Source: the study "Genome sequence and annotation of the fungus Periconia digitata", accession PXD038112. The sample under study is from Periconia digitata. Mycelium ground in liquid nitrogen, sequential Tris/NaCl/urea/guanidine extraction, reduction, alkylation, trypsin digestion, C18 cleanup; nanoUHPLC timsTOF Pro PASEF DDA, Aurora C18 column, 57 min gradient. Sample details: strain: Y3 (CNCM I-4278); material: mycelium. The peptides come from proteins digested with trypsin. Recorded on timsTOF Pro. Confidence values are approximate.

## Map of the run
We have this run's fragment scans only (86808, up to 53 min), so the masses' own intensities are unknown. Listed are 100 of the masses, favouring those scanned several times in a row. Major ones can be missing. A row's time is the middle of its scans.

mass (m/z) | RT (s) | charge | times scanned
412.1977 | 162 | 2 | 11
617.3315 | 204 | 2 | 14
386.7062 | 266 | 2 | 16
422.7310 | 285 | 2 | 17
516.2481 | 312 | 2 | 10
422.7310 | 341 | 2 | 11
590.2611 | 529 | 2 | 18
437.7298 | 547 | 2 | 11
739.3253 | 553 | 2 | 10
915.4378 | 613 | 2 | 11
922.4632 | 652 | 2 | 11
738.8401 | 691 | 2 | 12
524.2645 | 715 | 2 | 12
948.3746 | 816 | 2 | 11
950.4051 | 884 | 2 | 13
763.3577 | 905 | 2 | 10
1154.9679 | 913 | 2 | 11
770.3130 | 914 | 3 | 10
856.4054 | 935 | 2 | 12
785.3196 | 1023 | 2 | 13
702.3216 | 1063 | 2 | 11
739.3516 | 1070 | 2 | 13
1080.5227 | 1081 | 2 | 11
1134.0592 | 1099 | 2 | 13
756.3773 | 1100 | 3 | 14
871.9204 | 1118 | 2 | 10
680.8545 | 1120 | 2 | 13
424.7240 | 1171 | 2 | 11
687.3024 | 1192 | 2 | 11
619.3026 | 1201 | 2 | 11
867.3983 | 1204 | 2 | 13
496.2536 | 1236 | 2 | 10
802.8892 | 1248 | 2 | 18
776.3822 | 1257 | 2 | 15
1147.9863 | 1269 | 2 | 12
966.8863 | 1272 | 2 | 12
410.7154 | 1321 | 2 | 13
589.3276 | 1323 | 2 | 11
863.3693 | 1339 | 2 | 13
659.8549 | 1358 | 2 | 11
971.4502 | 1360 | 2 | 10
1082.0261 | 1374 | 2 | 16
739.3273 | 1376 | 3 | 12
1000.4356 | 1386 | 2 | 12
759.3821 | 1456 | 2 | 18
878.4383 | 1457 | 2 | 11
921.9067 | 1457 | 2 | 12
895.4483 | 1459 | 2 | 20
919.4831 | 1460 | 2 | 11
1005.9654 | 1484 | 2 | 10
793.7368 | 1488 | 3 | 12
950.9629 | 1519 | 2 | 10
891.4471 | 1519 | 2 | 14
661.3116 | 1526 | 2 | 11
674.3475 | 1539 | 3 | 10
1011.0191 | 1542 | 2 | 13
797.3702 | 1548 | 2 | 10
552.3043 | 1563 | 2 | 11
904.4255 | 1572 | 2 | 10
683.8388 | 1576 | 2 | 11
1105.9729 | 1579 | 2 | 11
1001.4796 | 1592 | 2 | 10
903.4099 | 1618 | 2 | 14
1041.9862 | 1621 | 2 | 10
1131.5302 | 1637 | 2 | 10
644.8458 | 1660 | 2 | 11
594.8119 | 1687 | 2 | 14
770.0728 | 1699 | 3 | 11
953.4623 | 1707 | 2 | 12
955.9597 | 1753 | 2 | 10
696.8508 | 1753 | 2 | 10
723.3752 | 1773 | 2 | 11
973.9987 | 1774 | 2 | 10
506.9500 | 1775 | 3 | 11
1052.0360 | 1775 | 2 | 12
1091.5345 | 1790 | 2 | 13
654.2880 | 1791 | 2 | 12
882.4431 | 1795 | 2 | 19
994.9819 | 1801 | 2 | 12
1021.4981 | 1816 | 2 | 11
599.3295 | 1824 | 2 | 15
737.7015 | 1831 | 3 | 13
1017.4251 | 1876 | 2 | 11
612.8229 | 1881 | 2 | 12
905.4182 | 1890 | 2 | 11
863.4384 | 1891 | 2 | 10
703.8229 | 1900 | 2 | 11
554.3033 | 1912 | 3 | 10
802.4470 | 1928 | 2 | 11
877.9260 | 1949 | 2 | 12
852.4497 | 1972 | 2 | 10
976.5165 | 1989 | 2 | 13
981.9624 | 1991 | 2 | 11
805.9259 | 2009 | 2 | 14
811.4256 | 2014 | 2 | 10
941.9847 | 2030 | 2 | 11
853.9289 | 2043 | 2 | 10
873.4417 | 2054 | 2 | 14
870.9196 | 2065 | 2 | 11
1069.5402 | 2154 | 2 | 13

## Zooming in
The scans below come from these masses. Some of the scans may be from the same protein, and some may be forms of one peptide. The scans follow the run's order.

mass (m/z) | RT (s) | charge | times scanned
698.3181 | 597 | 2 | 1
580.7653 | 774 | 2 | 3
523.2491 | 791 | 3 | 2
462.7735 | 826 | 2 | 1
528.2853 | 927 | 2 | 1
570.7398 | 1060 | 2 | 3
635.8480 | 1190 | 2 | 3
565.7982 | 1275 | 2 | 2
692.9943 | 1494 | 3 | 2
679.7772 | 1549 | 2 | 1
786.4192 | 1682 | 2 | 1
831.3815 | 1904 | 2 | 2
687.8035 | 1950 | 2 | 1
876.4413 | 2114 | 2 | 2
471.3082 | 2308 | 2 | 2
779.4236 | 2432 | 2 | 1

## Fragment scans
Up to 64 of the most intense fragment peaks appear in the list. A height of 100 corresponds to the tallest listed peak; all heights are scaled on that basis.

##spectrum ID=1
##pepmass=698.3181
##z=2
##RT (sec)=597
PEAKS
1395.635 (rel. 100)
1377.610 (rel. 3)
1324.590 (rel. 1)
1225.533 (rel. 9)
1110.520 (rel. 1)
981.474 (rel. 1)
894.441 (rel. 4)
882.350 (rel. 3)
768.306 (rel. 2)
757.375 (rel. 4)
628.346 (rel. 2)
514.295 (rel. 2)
Likeliest peptide: AVDESHENPEIR
Estimated probability: 99%
Peaks accounted for:
514.30 → y4
628.35 → y5
757.38 → y6
768.31 → b7
882.35 → b8
894.44 → y7
981.47 → y8
1110.52 → y9
1225.53 → y10
1324.59 → y11
1395.64 → p

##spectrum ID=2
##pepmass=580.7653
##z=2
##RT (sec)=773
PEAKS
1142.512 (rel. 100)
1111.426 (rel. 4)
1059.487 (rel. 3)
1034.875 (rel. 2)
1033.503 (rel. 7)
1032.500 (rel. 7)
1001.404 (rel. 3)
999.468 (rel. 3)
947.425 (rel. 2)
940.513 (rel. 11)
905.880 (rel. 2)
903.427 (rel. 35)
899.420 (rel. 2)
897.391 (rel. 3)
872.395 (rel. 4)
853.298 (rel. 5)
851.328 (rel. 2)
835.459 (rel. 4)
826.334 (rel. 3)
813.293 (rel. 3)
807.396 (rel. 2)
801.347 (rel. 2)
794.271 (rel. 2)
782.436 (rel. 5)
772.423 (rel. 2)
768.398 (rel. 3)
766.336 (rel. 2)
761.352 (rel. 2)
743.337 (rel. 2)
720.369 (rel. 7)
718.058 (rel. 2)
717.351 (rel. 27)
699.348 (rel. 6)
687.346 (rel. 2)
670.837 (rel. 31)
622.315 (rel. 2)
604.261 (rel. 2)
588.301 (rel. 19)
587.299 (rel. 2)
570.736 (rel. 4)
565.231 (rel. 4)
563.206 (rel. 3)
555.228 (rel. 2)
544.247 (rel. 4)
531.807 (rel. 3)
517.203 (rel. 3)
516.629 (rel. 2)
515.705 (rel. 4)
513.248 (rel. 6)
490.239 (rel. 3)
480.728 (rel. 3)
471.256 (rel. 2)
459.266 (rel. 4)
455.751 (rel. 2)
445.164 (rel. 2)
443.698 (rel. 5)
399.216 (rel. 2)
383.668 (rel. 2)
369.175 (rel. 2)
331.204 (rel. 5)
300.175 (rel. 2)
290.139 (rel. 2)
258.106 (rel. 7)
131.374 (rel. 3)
Likeliest peptide: QEWEEQGVR
Estimated probability: 99%
Peaks accounted for:
258.11 → b2
331.20 → y3
443.70 → y7-NH3++
459.27 → y4
555.23 → b4-H2O
588.30 → y5
699.35 → y6-H2O
717.35 → y6
813.29 → b6-NH3
903.43 → y7

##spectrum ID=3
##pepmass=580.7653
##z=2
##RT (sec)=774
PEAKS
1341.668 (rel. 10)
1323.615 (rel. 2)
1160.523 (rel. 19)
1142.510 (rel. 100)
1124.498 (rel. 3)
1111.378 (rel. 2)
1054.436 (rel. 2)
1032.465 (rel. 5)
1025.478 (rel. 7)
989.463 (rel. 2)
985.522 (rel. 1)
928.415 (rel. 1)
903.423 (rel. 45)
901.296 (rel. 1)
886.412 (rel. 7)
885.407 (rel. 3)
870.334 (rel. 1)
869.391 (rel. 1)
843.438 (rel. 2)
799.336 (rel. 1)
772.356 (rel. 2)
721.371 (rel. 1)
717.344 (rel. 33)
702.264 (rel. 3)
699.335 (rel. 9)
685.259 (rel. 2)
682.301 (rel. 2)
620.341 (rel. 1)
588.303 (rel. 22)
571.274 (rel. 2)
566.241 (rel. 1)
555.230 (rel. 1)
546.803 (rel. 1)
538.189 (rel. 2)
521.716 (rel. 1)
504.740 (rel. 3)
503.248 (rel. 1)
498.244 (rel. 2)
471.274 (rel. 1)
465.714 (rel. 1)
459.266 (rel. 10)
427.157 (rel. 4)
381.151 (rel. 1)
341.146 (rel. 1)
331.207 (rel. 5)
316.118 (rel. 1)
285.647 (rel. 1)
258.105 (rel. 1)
Same precursor as scan 2 and at about the same time. Shared peaks include scan 2's b2, y3, y4, y5, y6 and y7.
Likeliest peptide: QEWEEQGVR
Estimated probability: 99%
Peaks accounted for:
258.11 → b2
285.65 → y5-H2O++
331.21 → y3
427.16 → b3-NH3
459.27 → y4
571.27 → y5-NH3
588.30 → y5
699.34 → y6-H2O
702.26 → b5
717.34 → y6
885.41 → y7-H2O
903.42 → y7
1032.47 → y8
1160.52 → p

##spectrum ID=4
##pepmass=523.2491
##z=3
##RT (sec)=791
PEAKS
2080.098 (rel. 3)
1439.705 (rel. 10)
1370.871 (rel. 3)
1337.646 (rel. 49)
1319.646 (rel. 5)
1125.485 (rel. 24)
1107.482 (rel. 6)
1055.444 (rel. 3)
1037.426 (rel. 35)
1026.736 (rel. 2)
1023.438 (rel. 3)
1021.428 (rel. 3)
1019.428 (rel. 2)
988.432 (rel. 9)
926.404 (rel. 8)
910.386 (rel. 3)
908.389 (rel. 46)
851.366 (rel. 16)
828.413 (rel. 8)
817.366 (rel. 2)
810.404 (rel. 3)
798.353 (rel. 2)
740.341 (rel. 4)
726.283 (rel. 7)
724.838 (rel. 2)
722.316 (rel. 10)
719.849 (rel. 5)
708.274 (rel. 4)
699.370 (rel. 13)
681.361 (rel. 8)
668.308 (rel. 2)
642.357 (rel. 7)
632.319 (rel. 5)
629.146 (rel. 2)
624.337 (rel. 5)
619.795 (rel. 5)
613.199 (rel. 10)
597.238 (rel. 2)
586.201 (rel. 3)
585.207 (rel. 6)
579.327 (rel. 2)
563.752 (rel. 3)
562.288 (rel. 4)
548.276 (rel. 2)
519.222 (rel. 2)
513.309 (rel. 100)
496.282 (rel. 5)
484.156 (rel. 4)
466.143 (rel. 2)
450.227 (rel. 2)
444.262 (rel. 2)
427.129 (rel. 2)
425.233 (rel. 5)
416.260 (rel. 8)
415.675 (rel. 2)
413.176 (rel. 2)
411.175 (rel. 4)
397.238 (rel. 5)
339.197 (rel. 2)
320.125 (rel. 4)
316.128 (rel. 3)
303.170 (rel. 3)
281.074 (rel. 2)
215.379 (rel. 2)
Likeliest peptide: not identified

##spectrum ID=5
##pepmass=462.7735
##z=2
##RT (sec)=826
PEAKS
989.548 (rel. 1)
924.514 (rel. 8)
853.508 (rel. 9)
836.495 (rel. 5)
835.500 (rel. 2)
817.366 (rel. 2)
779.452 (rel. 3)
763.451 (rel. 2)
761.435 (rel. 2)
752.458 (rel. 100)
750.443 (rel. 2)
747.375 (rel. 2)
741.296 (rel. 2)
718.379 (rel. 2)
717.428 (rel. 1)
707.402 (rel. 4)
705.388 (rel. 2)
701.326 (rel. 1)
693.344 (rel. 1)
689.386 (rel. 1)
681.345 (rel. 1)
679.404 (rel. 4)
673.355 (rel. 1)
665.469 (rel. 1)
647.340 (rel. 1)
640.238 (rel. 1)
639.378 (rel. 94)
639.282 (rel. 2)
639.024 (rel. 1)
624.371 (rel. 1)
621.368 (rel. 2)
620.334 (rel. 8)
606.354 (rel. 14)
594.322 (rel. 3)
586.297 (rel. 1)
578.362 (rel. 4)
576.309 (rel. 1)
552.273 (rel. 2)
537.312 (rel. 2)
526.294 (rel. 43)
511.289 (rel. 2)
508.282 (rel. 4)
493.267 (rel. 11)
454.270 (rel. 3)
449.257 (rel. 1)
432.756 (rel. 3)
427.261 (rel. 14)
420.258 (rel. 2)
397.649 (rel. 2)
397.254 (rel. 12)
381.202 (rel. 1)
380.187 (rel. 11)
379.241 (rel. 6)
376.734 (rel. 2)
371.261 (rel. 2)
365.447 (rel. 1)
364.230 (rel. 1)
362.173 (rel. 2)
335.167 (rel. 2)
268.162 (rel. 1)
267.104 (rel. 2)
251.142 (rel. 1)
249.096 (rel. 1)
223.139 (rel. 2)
Likeliest peptide: ATLIEHLK
Estimated probability: 99%
Peaks accounted for:
268.16 → b3-H2O
376.73 → y6++
379.24 → y3-H2O
380.19 → internal IEH
397.25 → y3
427.26 → y7++
508.28 → y4-H2O
526.29 → y4
621.37 → y5-H2O
639.38 → y5
647.34 → b6-H2O
752.46 → y6
835.50 → y7-H2O
853.51 → y7

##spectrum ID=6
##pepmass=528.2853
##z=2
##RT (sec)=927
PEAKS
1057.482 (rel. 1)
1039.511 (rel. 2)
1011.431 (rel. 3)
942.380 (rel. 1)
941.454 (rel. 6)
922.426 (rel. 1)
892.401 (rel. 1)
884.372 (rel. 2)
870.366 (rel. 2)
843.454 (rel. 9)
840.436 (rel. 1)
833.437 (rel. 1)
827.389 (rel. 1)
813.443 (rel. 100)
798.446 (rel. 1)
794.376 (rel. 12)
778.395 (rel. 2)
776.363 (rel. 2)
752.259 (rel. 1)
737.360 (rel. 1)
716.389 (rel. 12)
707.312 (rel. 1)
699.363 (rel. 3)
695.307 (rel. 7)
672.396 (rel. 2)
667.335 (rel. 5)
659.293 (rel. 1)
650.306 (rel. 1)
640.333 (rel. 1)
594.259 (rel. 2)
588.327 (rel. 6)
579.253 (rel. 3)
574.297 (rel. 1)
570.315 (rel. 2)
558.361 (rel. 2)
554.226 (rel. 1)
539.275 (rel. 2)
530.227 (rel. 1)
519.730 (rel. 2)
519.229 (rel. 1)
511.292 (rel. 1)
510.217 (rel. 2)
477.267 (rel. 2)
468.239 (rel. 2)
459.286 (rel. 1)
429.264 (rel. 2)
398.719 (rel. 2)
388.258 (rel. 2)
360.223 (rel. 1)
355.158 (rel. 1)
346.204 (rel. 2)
Likeliest peptide: EIPQELAQK
Estimated probability: 99%
Peaks accounted for:
346.20 → y3
355.16 → internal PQE
459.29 → y4
468.24 → b4
539.28 → internal PQELA
570.32 → y5-H2O
588.33 → y5
667.34 → internal PQELAQ
699.36 → y6-NH3
716.39 → y6
813.44 → y7

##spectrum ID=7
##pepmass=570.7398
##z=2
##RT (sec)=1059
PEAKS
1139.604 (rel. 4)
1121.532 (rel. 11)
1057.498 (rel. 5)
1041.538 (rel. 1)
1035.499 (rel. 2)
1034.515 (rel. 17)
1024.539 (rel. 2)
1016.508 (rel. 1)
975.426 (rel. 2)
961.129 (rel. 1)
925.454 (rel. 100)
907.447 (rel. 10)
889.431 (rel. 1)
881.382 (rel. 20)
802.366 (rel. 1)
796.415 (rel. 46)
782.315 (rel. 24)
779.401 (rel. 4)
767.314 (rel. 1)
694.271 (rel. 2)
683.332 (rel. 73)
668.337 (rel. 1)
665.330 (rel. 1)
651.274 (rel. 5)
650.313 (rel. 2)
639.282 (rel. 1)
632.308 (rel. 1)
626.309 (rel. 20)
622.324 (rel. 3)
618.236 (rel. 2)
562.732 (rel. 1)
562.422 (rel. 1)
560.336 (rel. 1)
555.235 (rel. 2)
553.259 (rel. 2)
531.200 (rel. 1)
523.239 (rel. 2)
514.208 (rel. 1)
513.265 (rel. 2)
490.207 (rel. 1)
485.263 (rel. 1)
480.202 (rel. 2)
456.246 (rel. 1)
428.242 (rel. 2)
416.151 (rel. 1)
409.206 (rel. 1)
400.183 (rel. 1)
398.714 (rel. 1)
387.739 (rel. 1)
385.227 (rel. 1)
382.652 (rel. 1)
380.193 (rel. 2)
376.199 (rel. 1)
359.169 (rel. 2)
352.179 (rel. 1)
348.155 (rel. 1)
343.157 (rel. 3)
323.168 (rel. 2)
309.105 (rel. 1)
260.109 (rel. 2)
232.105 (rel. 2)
Likeliest peptide: none found

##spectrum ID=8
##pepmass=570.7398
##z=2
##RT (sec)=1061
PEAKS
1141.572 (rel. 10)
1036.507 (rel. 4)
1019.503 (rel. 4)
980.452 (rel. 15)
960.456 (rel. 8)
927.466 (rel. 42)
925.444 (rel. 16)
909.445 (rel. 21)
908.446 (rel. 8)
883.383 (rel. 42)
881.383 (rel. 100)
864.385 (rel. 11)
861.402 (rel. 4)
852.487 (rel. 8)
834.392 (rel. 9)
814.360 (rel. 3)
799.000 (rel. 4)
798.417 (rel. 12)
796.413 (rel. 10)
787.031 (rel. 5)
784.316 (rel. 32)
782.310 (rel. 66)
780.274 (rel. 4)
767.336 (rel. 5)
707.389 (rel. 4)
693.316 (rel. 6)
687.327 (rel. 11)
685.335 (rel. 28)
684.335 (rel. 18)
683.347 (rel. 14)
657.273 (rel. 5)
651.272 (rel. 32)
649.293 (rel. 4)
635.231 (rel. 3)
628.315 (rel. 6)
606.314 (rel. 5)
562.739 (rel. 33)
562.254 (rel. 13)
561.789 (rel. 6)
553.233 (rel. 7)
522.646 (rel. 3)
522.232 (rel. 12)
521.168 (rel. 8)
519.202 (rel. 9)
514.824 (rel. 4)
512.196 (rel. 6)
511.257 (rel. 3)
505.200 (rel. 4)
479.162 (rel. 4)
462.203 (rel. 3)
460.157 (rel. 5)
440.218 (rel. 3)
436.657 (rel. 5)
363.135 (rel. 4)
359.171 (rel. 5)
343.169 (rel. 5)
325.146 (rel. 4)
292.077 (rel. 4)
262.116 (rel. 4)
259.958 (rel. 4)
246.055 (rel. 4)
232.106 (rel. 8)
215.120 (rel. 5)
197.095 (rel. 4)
Likeliest peptide: C(+57.02)VVMEEMSR
Estimated probability: 99%
Peaks accounted for:
232.11 → a2
359.17 → b3
505.20 → y4-NH3
521.17 → internal MEEM
522.23 → y4
651.27 → y5
782.31 → y6
881.38 → y7
980.45 → y8

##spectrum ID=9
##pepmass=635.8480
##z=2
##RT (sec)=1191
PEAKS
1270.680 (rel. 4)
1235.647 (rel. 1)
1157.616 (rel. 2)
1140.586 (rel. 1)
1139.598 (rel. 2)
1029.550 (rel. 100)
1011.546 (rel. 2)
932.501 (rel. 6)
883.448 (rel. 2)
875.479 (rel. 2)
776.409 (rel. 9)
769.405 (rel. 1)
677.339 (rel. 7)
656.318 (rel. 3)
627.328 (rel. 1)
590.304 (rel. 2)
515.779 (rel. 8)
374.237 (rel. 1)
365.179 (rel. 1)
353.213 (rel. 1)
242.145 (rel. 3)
Likeliest peptide: not identified

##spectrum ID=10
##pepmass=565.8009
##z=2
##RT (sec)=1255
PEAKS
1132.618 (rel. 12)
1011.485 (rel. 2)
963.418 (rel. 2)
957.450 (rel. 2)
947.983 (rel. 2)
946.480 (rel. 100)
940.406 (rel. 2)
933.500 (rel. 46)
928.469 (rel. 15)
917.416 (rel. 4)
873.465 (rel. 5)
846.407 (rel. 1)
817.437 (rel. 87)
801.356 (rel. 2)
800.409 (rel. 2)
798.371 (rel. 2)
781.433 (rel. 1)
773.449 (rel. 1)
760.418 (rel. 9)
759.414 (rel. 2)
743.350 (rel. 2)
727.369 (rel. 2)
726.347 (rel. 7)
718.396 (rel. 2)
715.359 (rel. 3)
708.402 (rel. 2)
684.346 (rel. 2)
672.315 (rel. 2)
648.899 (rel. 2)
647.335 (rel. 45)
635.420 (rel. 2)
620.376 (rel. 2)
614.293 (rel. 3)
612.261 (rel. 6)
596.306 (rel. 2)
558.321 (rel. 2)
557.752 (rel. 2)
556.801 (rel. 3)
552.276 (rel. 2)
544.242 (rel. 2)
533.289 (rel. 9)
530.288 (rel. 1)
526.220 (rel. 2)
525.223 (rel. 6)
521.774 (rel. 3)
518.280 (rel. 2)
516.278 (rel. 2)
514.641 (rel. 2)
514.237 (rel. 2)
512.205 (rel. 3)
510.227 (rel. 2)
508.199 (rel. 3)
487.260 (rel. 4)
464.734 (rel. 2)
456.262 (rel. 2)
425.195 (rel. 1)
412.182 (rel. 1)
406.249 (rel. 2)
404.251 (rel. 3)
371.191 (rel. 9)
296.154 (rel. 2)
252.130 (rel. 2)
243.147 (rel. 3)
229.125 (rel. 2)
Likeliest peptide: no confident match

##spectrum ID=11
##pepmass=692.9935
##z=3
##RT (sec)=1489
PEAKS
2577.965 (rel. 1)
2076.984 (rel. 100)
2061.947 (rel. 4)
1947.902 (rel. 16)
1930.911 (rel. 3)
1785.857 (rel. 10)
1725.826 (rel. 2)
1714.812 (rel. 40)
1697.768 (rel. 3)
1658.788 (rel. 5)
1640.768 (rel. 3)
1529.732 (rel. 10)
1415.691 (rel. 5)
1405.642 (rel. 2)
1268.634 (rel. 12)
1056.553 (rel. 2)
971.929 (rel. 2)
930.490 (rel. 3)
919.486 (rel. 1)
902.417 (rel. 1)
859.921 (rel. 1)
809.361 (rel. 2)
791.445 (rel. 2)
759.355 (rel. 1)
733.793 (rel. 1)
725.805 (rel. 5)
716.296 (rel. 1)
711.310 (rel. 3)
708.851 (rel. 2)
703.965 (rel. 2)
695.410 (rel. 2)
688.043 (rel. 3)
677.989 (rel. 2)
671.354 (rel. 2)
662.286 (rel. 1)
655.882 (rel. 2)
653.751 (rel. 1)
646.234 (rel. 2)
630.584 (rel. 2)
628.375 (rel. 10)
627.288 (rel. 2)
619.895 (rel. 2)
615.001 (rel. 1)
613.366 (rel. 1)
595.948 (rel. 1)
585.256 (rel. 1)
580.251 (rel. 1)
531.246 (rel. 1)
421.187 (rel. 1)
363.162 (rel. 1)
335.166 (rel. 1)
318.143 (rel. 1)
Likeliest peptide: AGYAGQNFPDHQYPSIVGR
Estimated probability: 99%
Peaks accounted for:
363.16 → b4
628.38 → y6
662.29 → b7
716.30 → b13-H2O++
791.45 → y7
809.36 → b8
919.49 → y8
1056.55 → y9
1268.63 → y11
1415.69 → y12
1529.73 → y13
1640.77 → y14-NH3
1697.77 → y15-NH3
1714.81 → y15
1785.86 → y16
1930.91 → y17-H2O
2076.98 → p

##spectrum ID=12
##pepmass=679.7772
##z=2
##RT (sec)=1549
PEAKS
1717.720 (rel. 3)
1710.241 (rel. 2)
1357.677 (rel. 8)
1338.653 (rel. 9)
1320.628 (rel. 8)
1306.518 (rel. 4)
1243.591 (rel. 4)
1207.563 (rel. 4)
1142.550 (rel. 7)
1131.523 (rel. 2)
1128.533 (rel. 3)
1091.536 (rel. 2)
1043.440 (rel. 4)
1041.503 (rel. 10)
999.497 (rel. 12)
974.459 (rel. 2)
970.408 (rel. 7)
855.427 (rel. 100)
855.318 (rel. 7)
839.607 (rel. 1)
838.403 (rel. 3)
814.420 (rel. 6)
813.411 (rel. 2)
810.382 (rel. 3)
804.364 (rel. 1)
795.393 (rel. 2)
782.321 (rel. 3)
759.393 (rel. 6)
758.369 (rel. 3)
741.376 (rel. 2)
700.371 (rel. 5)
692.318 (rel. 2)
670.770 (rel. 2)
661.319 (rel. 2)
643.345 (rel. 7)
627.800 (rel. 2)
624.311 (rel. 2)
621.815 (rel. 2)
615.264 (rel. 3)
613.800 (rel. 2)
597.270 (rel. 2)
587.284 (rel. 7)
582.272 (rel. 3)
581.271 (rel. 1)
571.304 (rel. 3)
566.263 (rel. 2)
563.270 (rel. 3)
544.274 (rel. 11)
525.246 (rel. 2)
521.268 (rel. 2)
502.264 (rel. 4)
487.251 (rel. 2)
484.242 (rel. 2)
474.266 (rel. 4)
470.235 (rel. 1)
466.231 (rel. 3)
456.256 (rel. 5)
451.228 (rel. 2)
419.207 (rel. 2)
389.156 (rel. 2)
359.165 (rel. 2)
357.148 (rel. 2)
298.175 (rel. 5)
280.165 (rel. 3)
Likeliest peptide: EQMC(+57.02)EVMFER
Estimated probability: 90%
Peaks accounted for:
389.16 → b3
451.23 → y3
582.27 → y4
615.26 → y9++
670.77 → p-H2O++
810.38 → y6
970.41 → y7

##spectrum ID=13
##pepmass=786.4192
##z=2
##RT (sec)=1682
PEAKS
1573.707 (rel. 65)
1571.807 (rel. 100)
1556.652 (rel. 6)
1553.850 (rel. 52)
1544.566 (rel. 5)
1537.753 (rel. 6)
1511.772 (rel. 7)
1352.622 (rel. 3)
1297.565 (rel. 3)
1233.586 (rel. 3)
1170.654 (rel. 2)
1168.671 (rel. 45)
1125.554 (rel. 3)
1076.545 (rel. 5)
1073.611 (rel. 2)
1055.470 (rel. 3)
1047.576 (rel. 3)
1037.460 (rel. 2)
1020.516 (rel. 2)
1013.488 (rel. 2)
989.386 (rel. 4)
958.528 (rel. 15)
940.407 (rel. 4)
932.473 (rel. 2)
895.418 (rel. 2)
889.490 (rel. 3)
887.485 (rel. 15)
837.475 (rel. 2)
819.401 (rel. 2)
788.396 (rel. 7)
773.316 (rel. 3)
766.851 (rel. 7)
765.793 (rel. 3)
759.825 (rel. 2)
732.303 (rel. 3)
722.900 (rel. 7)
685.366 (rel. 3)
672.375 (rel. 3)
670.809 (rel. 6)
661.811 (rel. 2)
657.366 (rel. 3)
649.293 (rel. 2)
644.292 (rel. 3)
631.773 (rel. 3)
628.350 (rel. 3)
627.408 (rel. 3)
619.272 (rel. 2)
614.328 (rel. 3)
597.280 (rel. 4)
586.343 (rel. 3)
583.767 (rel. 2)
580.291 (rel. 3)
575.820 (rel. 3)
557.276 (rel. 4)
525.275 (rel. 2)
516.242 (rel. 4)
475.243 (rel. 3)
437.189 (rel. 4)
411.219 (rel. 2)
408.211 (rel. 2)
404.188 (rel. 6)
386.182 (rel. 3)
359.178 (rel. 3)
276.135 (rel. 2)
Likeliest peptide: QFGAPIATNQLVQGK
Estimated probability: 90%
Peaks accounted for:
276.14 → b2
386.18 → b4-H2O
404.19 → b4
614.33 → b6
657.37 → a7
685.37 → b7
887.49 → y8
958.53 → y9
1168.67 → y11

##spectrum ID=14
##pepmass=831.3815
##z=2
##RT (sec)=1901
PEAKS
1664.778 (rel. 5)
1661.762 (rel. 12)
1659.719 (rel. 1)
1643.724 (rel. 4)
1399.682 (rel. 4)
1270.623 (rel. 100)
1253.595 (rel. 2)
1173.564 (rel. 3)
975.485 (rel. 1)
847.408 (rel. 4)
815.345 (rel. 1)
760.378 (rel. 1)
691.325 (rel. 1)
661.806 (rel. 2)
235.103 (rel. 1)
Likeliest peptide: DFEPPTQSDLDELR
Estimated probability: 90%
Peaks accounted for:
235.10 → a2
691.33 → y12-H2O++
760.38 → y6
815.35 → b7
847.41 → y7
975.49 → y8
1173.56 → y10
1253.60 → y11-NH3
1270.62 → y11
1399.68 → y12
1661.76 → p

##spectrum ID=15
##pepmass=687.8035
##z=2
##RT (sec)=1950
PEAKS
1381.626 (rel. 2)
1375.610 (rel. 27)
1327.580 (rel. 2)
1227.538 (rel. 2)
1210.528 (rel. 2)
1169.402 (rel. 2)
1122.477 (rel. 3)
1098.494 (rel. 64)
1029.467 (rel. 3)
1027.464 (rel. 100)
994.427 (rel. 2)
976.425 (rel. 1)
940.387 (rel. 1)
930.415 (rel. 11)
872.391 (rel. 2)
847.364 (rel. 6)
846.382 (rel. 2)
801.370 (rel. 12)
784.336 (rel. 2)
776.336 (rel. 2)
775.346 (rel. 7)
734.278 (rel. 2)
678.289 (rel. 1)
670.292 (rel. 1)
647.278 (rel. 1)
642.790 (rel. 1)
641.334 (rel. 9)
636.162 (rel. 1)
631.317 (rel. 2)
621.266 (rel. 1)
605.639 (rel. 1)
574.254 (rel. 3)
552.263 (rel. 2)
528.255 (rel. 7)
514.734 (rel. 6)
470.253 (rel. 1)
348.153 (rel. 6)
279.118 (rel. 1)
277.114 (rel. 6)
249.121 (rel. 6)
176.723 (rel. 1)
Likeliest peptide: FEAPEC(+57.02)LFQPH
Estimated probability: 99%
Peaks accounted for:
249.12 → a2
277.11 → b2
348.15 → b3
528.26 → y4
574.25 → b5
641.33 → y5
647.28 → internal PEC(+57.02)LF
734.28 → b6
784.34 → y6-NH3
801.37 → y6
847.36 → b7
930.42 → y7
976.43 → b8-H2O
994.43 → b8
1027.46 → y8
1098.49 → y9
1122.48 → b9
1210.53 → y10-NH3
1227.54 → y10

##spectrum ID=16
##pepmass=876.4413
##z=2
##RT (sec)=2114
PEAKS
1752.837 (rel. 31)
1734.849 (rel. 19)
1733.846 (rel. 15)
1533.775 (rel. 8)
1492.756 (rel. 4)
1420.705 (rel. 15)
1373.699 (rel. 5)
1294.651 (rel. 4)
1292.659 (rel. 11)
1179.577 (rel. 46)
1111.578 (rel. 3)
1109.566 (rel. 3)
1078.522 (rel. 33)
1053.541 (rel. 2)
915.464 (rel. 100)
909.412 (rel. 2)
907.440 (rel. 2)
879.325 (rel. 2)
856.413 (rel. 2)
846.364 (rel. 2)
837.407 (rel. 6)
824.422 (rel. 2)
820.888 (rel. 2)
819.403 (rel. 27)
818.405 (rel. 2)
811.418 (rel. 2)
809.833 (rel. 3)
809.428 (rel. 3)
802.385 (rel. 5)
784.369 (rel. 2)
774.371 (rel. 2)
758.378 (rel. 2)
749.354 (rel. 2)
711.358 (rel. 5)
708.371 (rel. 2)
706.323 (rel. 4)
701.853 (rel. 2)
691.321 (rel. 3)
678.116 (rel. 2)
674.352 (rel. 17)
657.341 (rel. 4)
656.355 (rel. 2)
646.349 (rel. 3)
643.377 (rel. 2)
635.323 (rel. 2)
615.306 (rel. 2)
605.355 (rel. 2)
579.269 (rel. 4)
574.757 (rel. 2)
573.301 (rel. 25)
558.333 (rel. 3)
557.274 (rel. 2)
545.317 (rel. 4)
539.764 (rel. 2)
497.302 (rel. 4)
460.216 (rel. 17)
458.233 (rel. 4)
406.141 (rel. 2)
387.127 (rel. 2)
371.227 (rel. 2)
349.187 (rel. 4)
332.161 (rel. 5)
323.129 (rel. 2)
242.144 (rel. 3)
Likeliest peptide: SMLQITYPMENGIVR
Estimated probability: 99%
Peaks accounted for:
332.16 → b3
458.23 → y8++
460.22 → b4
539.76 → y9++
558.33 → y5
573.30 → b5
646.35 → a6
674.35 → b6
701.85 → y12-H2O++
818.41 → y7
819.40 → b7-H2O
824.42 → y14-NH3++
837.41 → b7
915.46 → y8
1078.52 → y9
1179.58 → y10
1292.66 → y11
1420.71 → y12
1533.78 → y13

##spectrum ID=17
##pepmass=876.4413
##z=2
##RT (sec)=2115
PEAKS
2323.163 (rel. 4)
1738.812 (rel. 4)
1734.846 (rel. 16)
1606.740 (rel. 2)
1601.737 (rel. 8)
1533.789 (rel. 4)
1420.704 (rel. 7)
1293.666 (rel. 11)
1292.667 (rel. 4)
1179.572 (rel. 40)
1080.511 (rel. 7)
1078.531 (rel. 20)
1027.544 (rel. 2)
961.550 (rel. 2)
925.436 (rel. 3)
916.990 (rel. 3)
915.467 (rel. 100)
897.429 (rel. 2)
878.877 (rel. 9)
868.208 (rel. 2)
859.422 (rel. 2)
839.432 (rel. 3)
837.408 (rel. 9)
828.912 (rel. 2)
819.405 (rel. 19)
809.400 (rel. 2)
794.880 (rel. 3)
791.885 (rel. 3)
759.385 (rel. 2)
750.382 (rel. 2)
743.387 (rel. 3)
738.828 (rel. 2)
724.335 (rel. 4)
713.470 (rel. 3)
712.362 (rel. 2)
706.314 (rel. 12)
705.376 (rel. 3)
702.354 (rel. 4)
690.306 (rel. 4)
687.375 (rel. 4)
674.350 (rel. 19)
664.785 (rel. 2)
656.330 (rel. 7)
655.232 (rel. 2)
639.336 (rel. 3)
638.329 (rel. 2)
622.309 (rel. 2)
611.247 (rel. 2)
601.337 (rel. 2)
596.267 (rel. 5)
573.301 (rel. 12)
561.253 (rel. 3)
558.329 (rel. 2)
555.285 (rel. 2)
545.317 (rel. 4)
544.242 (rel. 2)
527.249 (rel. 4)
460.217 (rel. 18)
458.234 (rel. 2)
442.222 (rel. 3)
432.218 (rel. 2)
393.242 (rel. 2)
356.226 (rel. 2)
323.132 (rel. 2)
Same precursor as scan 16 and at about the same time. Shared peaks include that scan's y5, y8, y8++, y9, y10, y11, y12 and y13.
Likeliest peptide: SMLQITYPMENGIVR
Estimated probability: 99%
Peaks accounted for:
458.23 → y8++
460.22 → b4
555.29 → b5-H2O
558.33 → y5
573.30 → b5
638.33 → y11-NH3++
656.33 → b6-H2O
674.35 → b6
687.38 → y6
702.35 → y12-NH3++
819.41 → b7-H2O
837.41 → b7
915.47 → y8
1078.53 → y9
1179.57 → y10
1292.67 → y11
1420.70 → y12
1533.79 → y13

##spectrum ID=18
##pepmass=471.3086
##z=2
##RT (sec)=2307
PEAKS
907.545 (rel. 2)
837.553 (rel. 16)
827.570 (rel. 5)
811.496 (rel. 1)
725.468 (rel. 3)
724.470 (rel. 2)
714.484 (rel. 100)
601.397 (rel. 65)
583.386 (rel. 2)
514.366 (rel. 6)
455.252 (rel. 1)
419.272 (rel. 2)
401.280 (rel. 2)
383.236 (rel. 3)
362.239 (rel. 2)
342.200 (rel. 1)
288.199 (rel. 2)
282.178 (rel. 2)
Likeliest peptide: NLISLLLR
Estimated probability: 99%
Peaks accounted for:
288.20 → y2
401.28 → y3
514.37 → y4
583.39 → y5-H2O
601.40 → y5
714.48 → y6
827.57 → y7

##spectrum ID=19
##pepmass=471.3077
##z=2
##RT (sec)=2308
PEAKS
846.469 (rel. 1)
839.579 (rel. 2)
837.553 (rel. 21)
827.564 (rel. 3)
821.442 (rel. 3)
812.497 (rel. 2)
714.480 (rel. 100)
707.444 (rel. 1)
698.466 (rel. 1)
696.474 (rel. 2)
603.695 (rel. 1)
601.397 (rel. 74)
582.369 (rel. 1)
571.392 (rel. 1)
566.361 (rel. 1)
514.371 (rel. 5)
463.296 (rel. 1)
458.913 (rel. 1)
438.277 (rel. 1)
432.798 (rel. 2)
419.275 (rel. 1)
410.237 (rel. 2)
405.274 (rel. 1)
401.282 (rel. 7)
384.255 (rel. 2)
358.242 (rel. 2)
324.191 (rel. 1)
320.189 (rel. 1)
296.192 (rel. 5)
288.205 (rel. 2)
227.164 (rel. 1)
The same precursor as scan 18 and at about the same time. The peaks in common include that scan's y2, y3, y4, y5, y6 and y7.
Likeliest peptide: NLISLLLR
Estimated probability: 99%
Peaks accounted for:
288.21 → y2
324.19 → b3-NH3
384.26 → y3-NH3
401.28 → y3
405.27 → y7-H2O++
410.24 → b4-H2O
514.37 → y4
601.40 → y5
696.47 → y6-H2O
714.48 → y6
827.56 → y7

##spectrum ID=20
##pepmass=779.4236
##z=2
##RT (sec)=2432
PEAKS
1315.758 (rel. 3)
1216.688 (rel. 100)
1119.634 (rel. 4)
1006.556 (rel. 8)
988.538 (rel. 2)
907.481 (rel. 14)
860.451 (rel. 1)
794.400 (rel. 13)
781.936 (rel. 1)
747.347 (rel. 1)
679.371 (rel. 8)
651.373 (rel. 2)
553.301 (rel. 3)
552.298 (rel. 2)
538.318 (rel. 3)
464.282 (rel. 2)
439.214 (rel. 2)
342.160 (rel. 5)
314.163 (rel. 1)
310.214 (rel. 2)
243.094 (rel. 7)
Likeliest peptide: (+42.01)-AEVPIVLDGGTGFLK
Estimated probability: 99%
Peaks accounted for:
243.09 → b2
314.16 → a3
342.16 → b3
439.21 → b4
464.28 → y4
538.32 → internal PIVLD
552.30 → b5
651.37 → b6
679.37 → y7
794.40 → y8
907.48 → y9
988.54 → y10-H2O
1006.56 → y10
1119.63 → y11
1216.69 → y12
1315.76 → y13

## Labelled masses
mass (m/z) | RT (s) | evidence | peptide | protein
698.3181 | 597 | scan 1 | AVDESHENPEIR | Isovaleryl-CoA dehydrogenase (A0A9W4XFI0)
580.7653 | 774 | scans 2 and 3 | QEWEEQGVR | Actin-related protein 2 (A0A9W4UA15)
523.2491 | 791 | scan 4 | unknown | -
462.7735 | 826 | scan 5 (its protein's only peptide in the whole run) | ATLIEHLK | E3 ubiquitin-protein ligase CHIP (A0A9W4UJH3) (rests on one peptide)
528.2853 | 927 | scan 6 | EIPQELAQK | Isovaleryl-CoA dehydrogenase (A0A9W4XFI0)
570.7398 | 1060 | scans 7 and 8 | C(+57.02)VVMEEMSR | Isovaleryl-CoA dehydrogenase (A0A9W4XFI0)
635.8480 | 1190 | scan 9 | unknown | -
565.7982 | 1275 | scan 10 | unknown | -
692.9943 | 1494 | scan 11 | AGYAGQNFPDHQYPSIVGR | Actin-related protein 2 (A0A9W4UA15)
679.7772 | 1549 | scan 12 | EQMC(+57.02)EVMFER | Actin-related protein 2 (A0A9W4UA15)
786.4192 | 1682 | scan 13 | QFGAPIATNQLVQGK | Isovaleryl-CoA dehydrogenase (A0A9W4XFI0)
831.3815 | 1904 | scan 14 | DFEPPTQSDLDELR | Isovaleryl-CoA dehydrogenase (A0A9W4XFI0)
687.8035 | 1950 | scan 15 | FEAPEC(+57.02)LFQPH | Actin-related protein 2 (A0A9W4UA15)
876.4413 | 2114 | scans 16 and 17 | SMLQITYPMENGIVR | Actin-related protein 2 (A0A9W4UA15)
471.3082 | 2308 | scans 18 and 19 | NLISLLLR | Actin-related protein 2 (A0A9W4UA15)
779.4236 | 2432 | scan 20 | (+42.01)-AEVPIVLDGGTGFLK | Actin-related protein 2 (A0A9W4UA15)

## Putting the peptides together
- Scans 1, 6, 8, 13 and 14: 5 peptides of Isovaleryl-CoA dehydrogenase (PDIGIT_LOCUS2836, A0A9W4XFI0). These scans cover residues 41-54, 64-72, 112-120, 313-327 and 348-359 of its 431 residues.
- Scans 2, 3, 11, 12, 15, 16, 17, 18, 19 and 20: 7 peptides of Actin-related protein 2 (PDIGIT_LOCUS5439, A0A9W4UA15). These scans cover residues 2-35, 63-77, 117-126, 188-195, 255-265 and 372-380 of its 388 residues.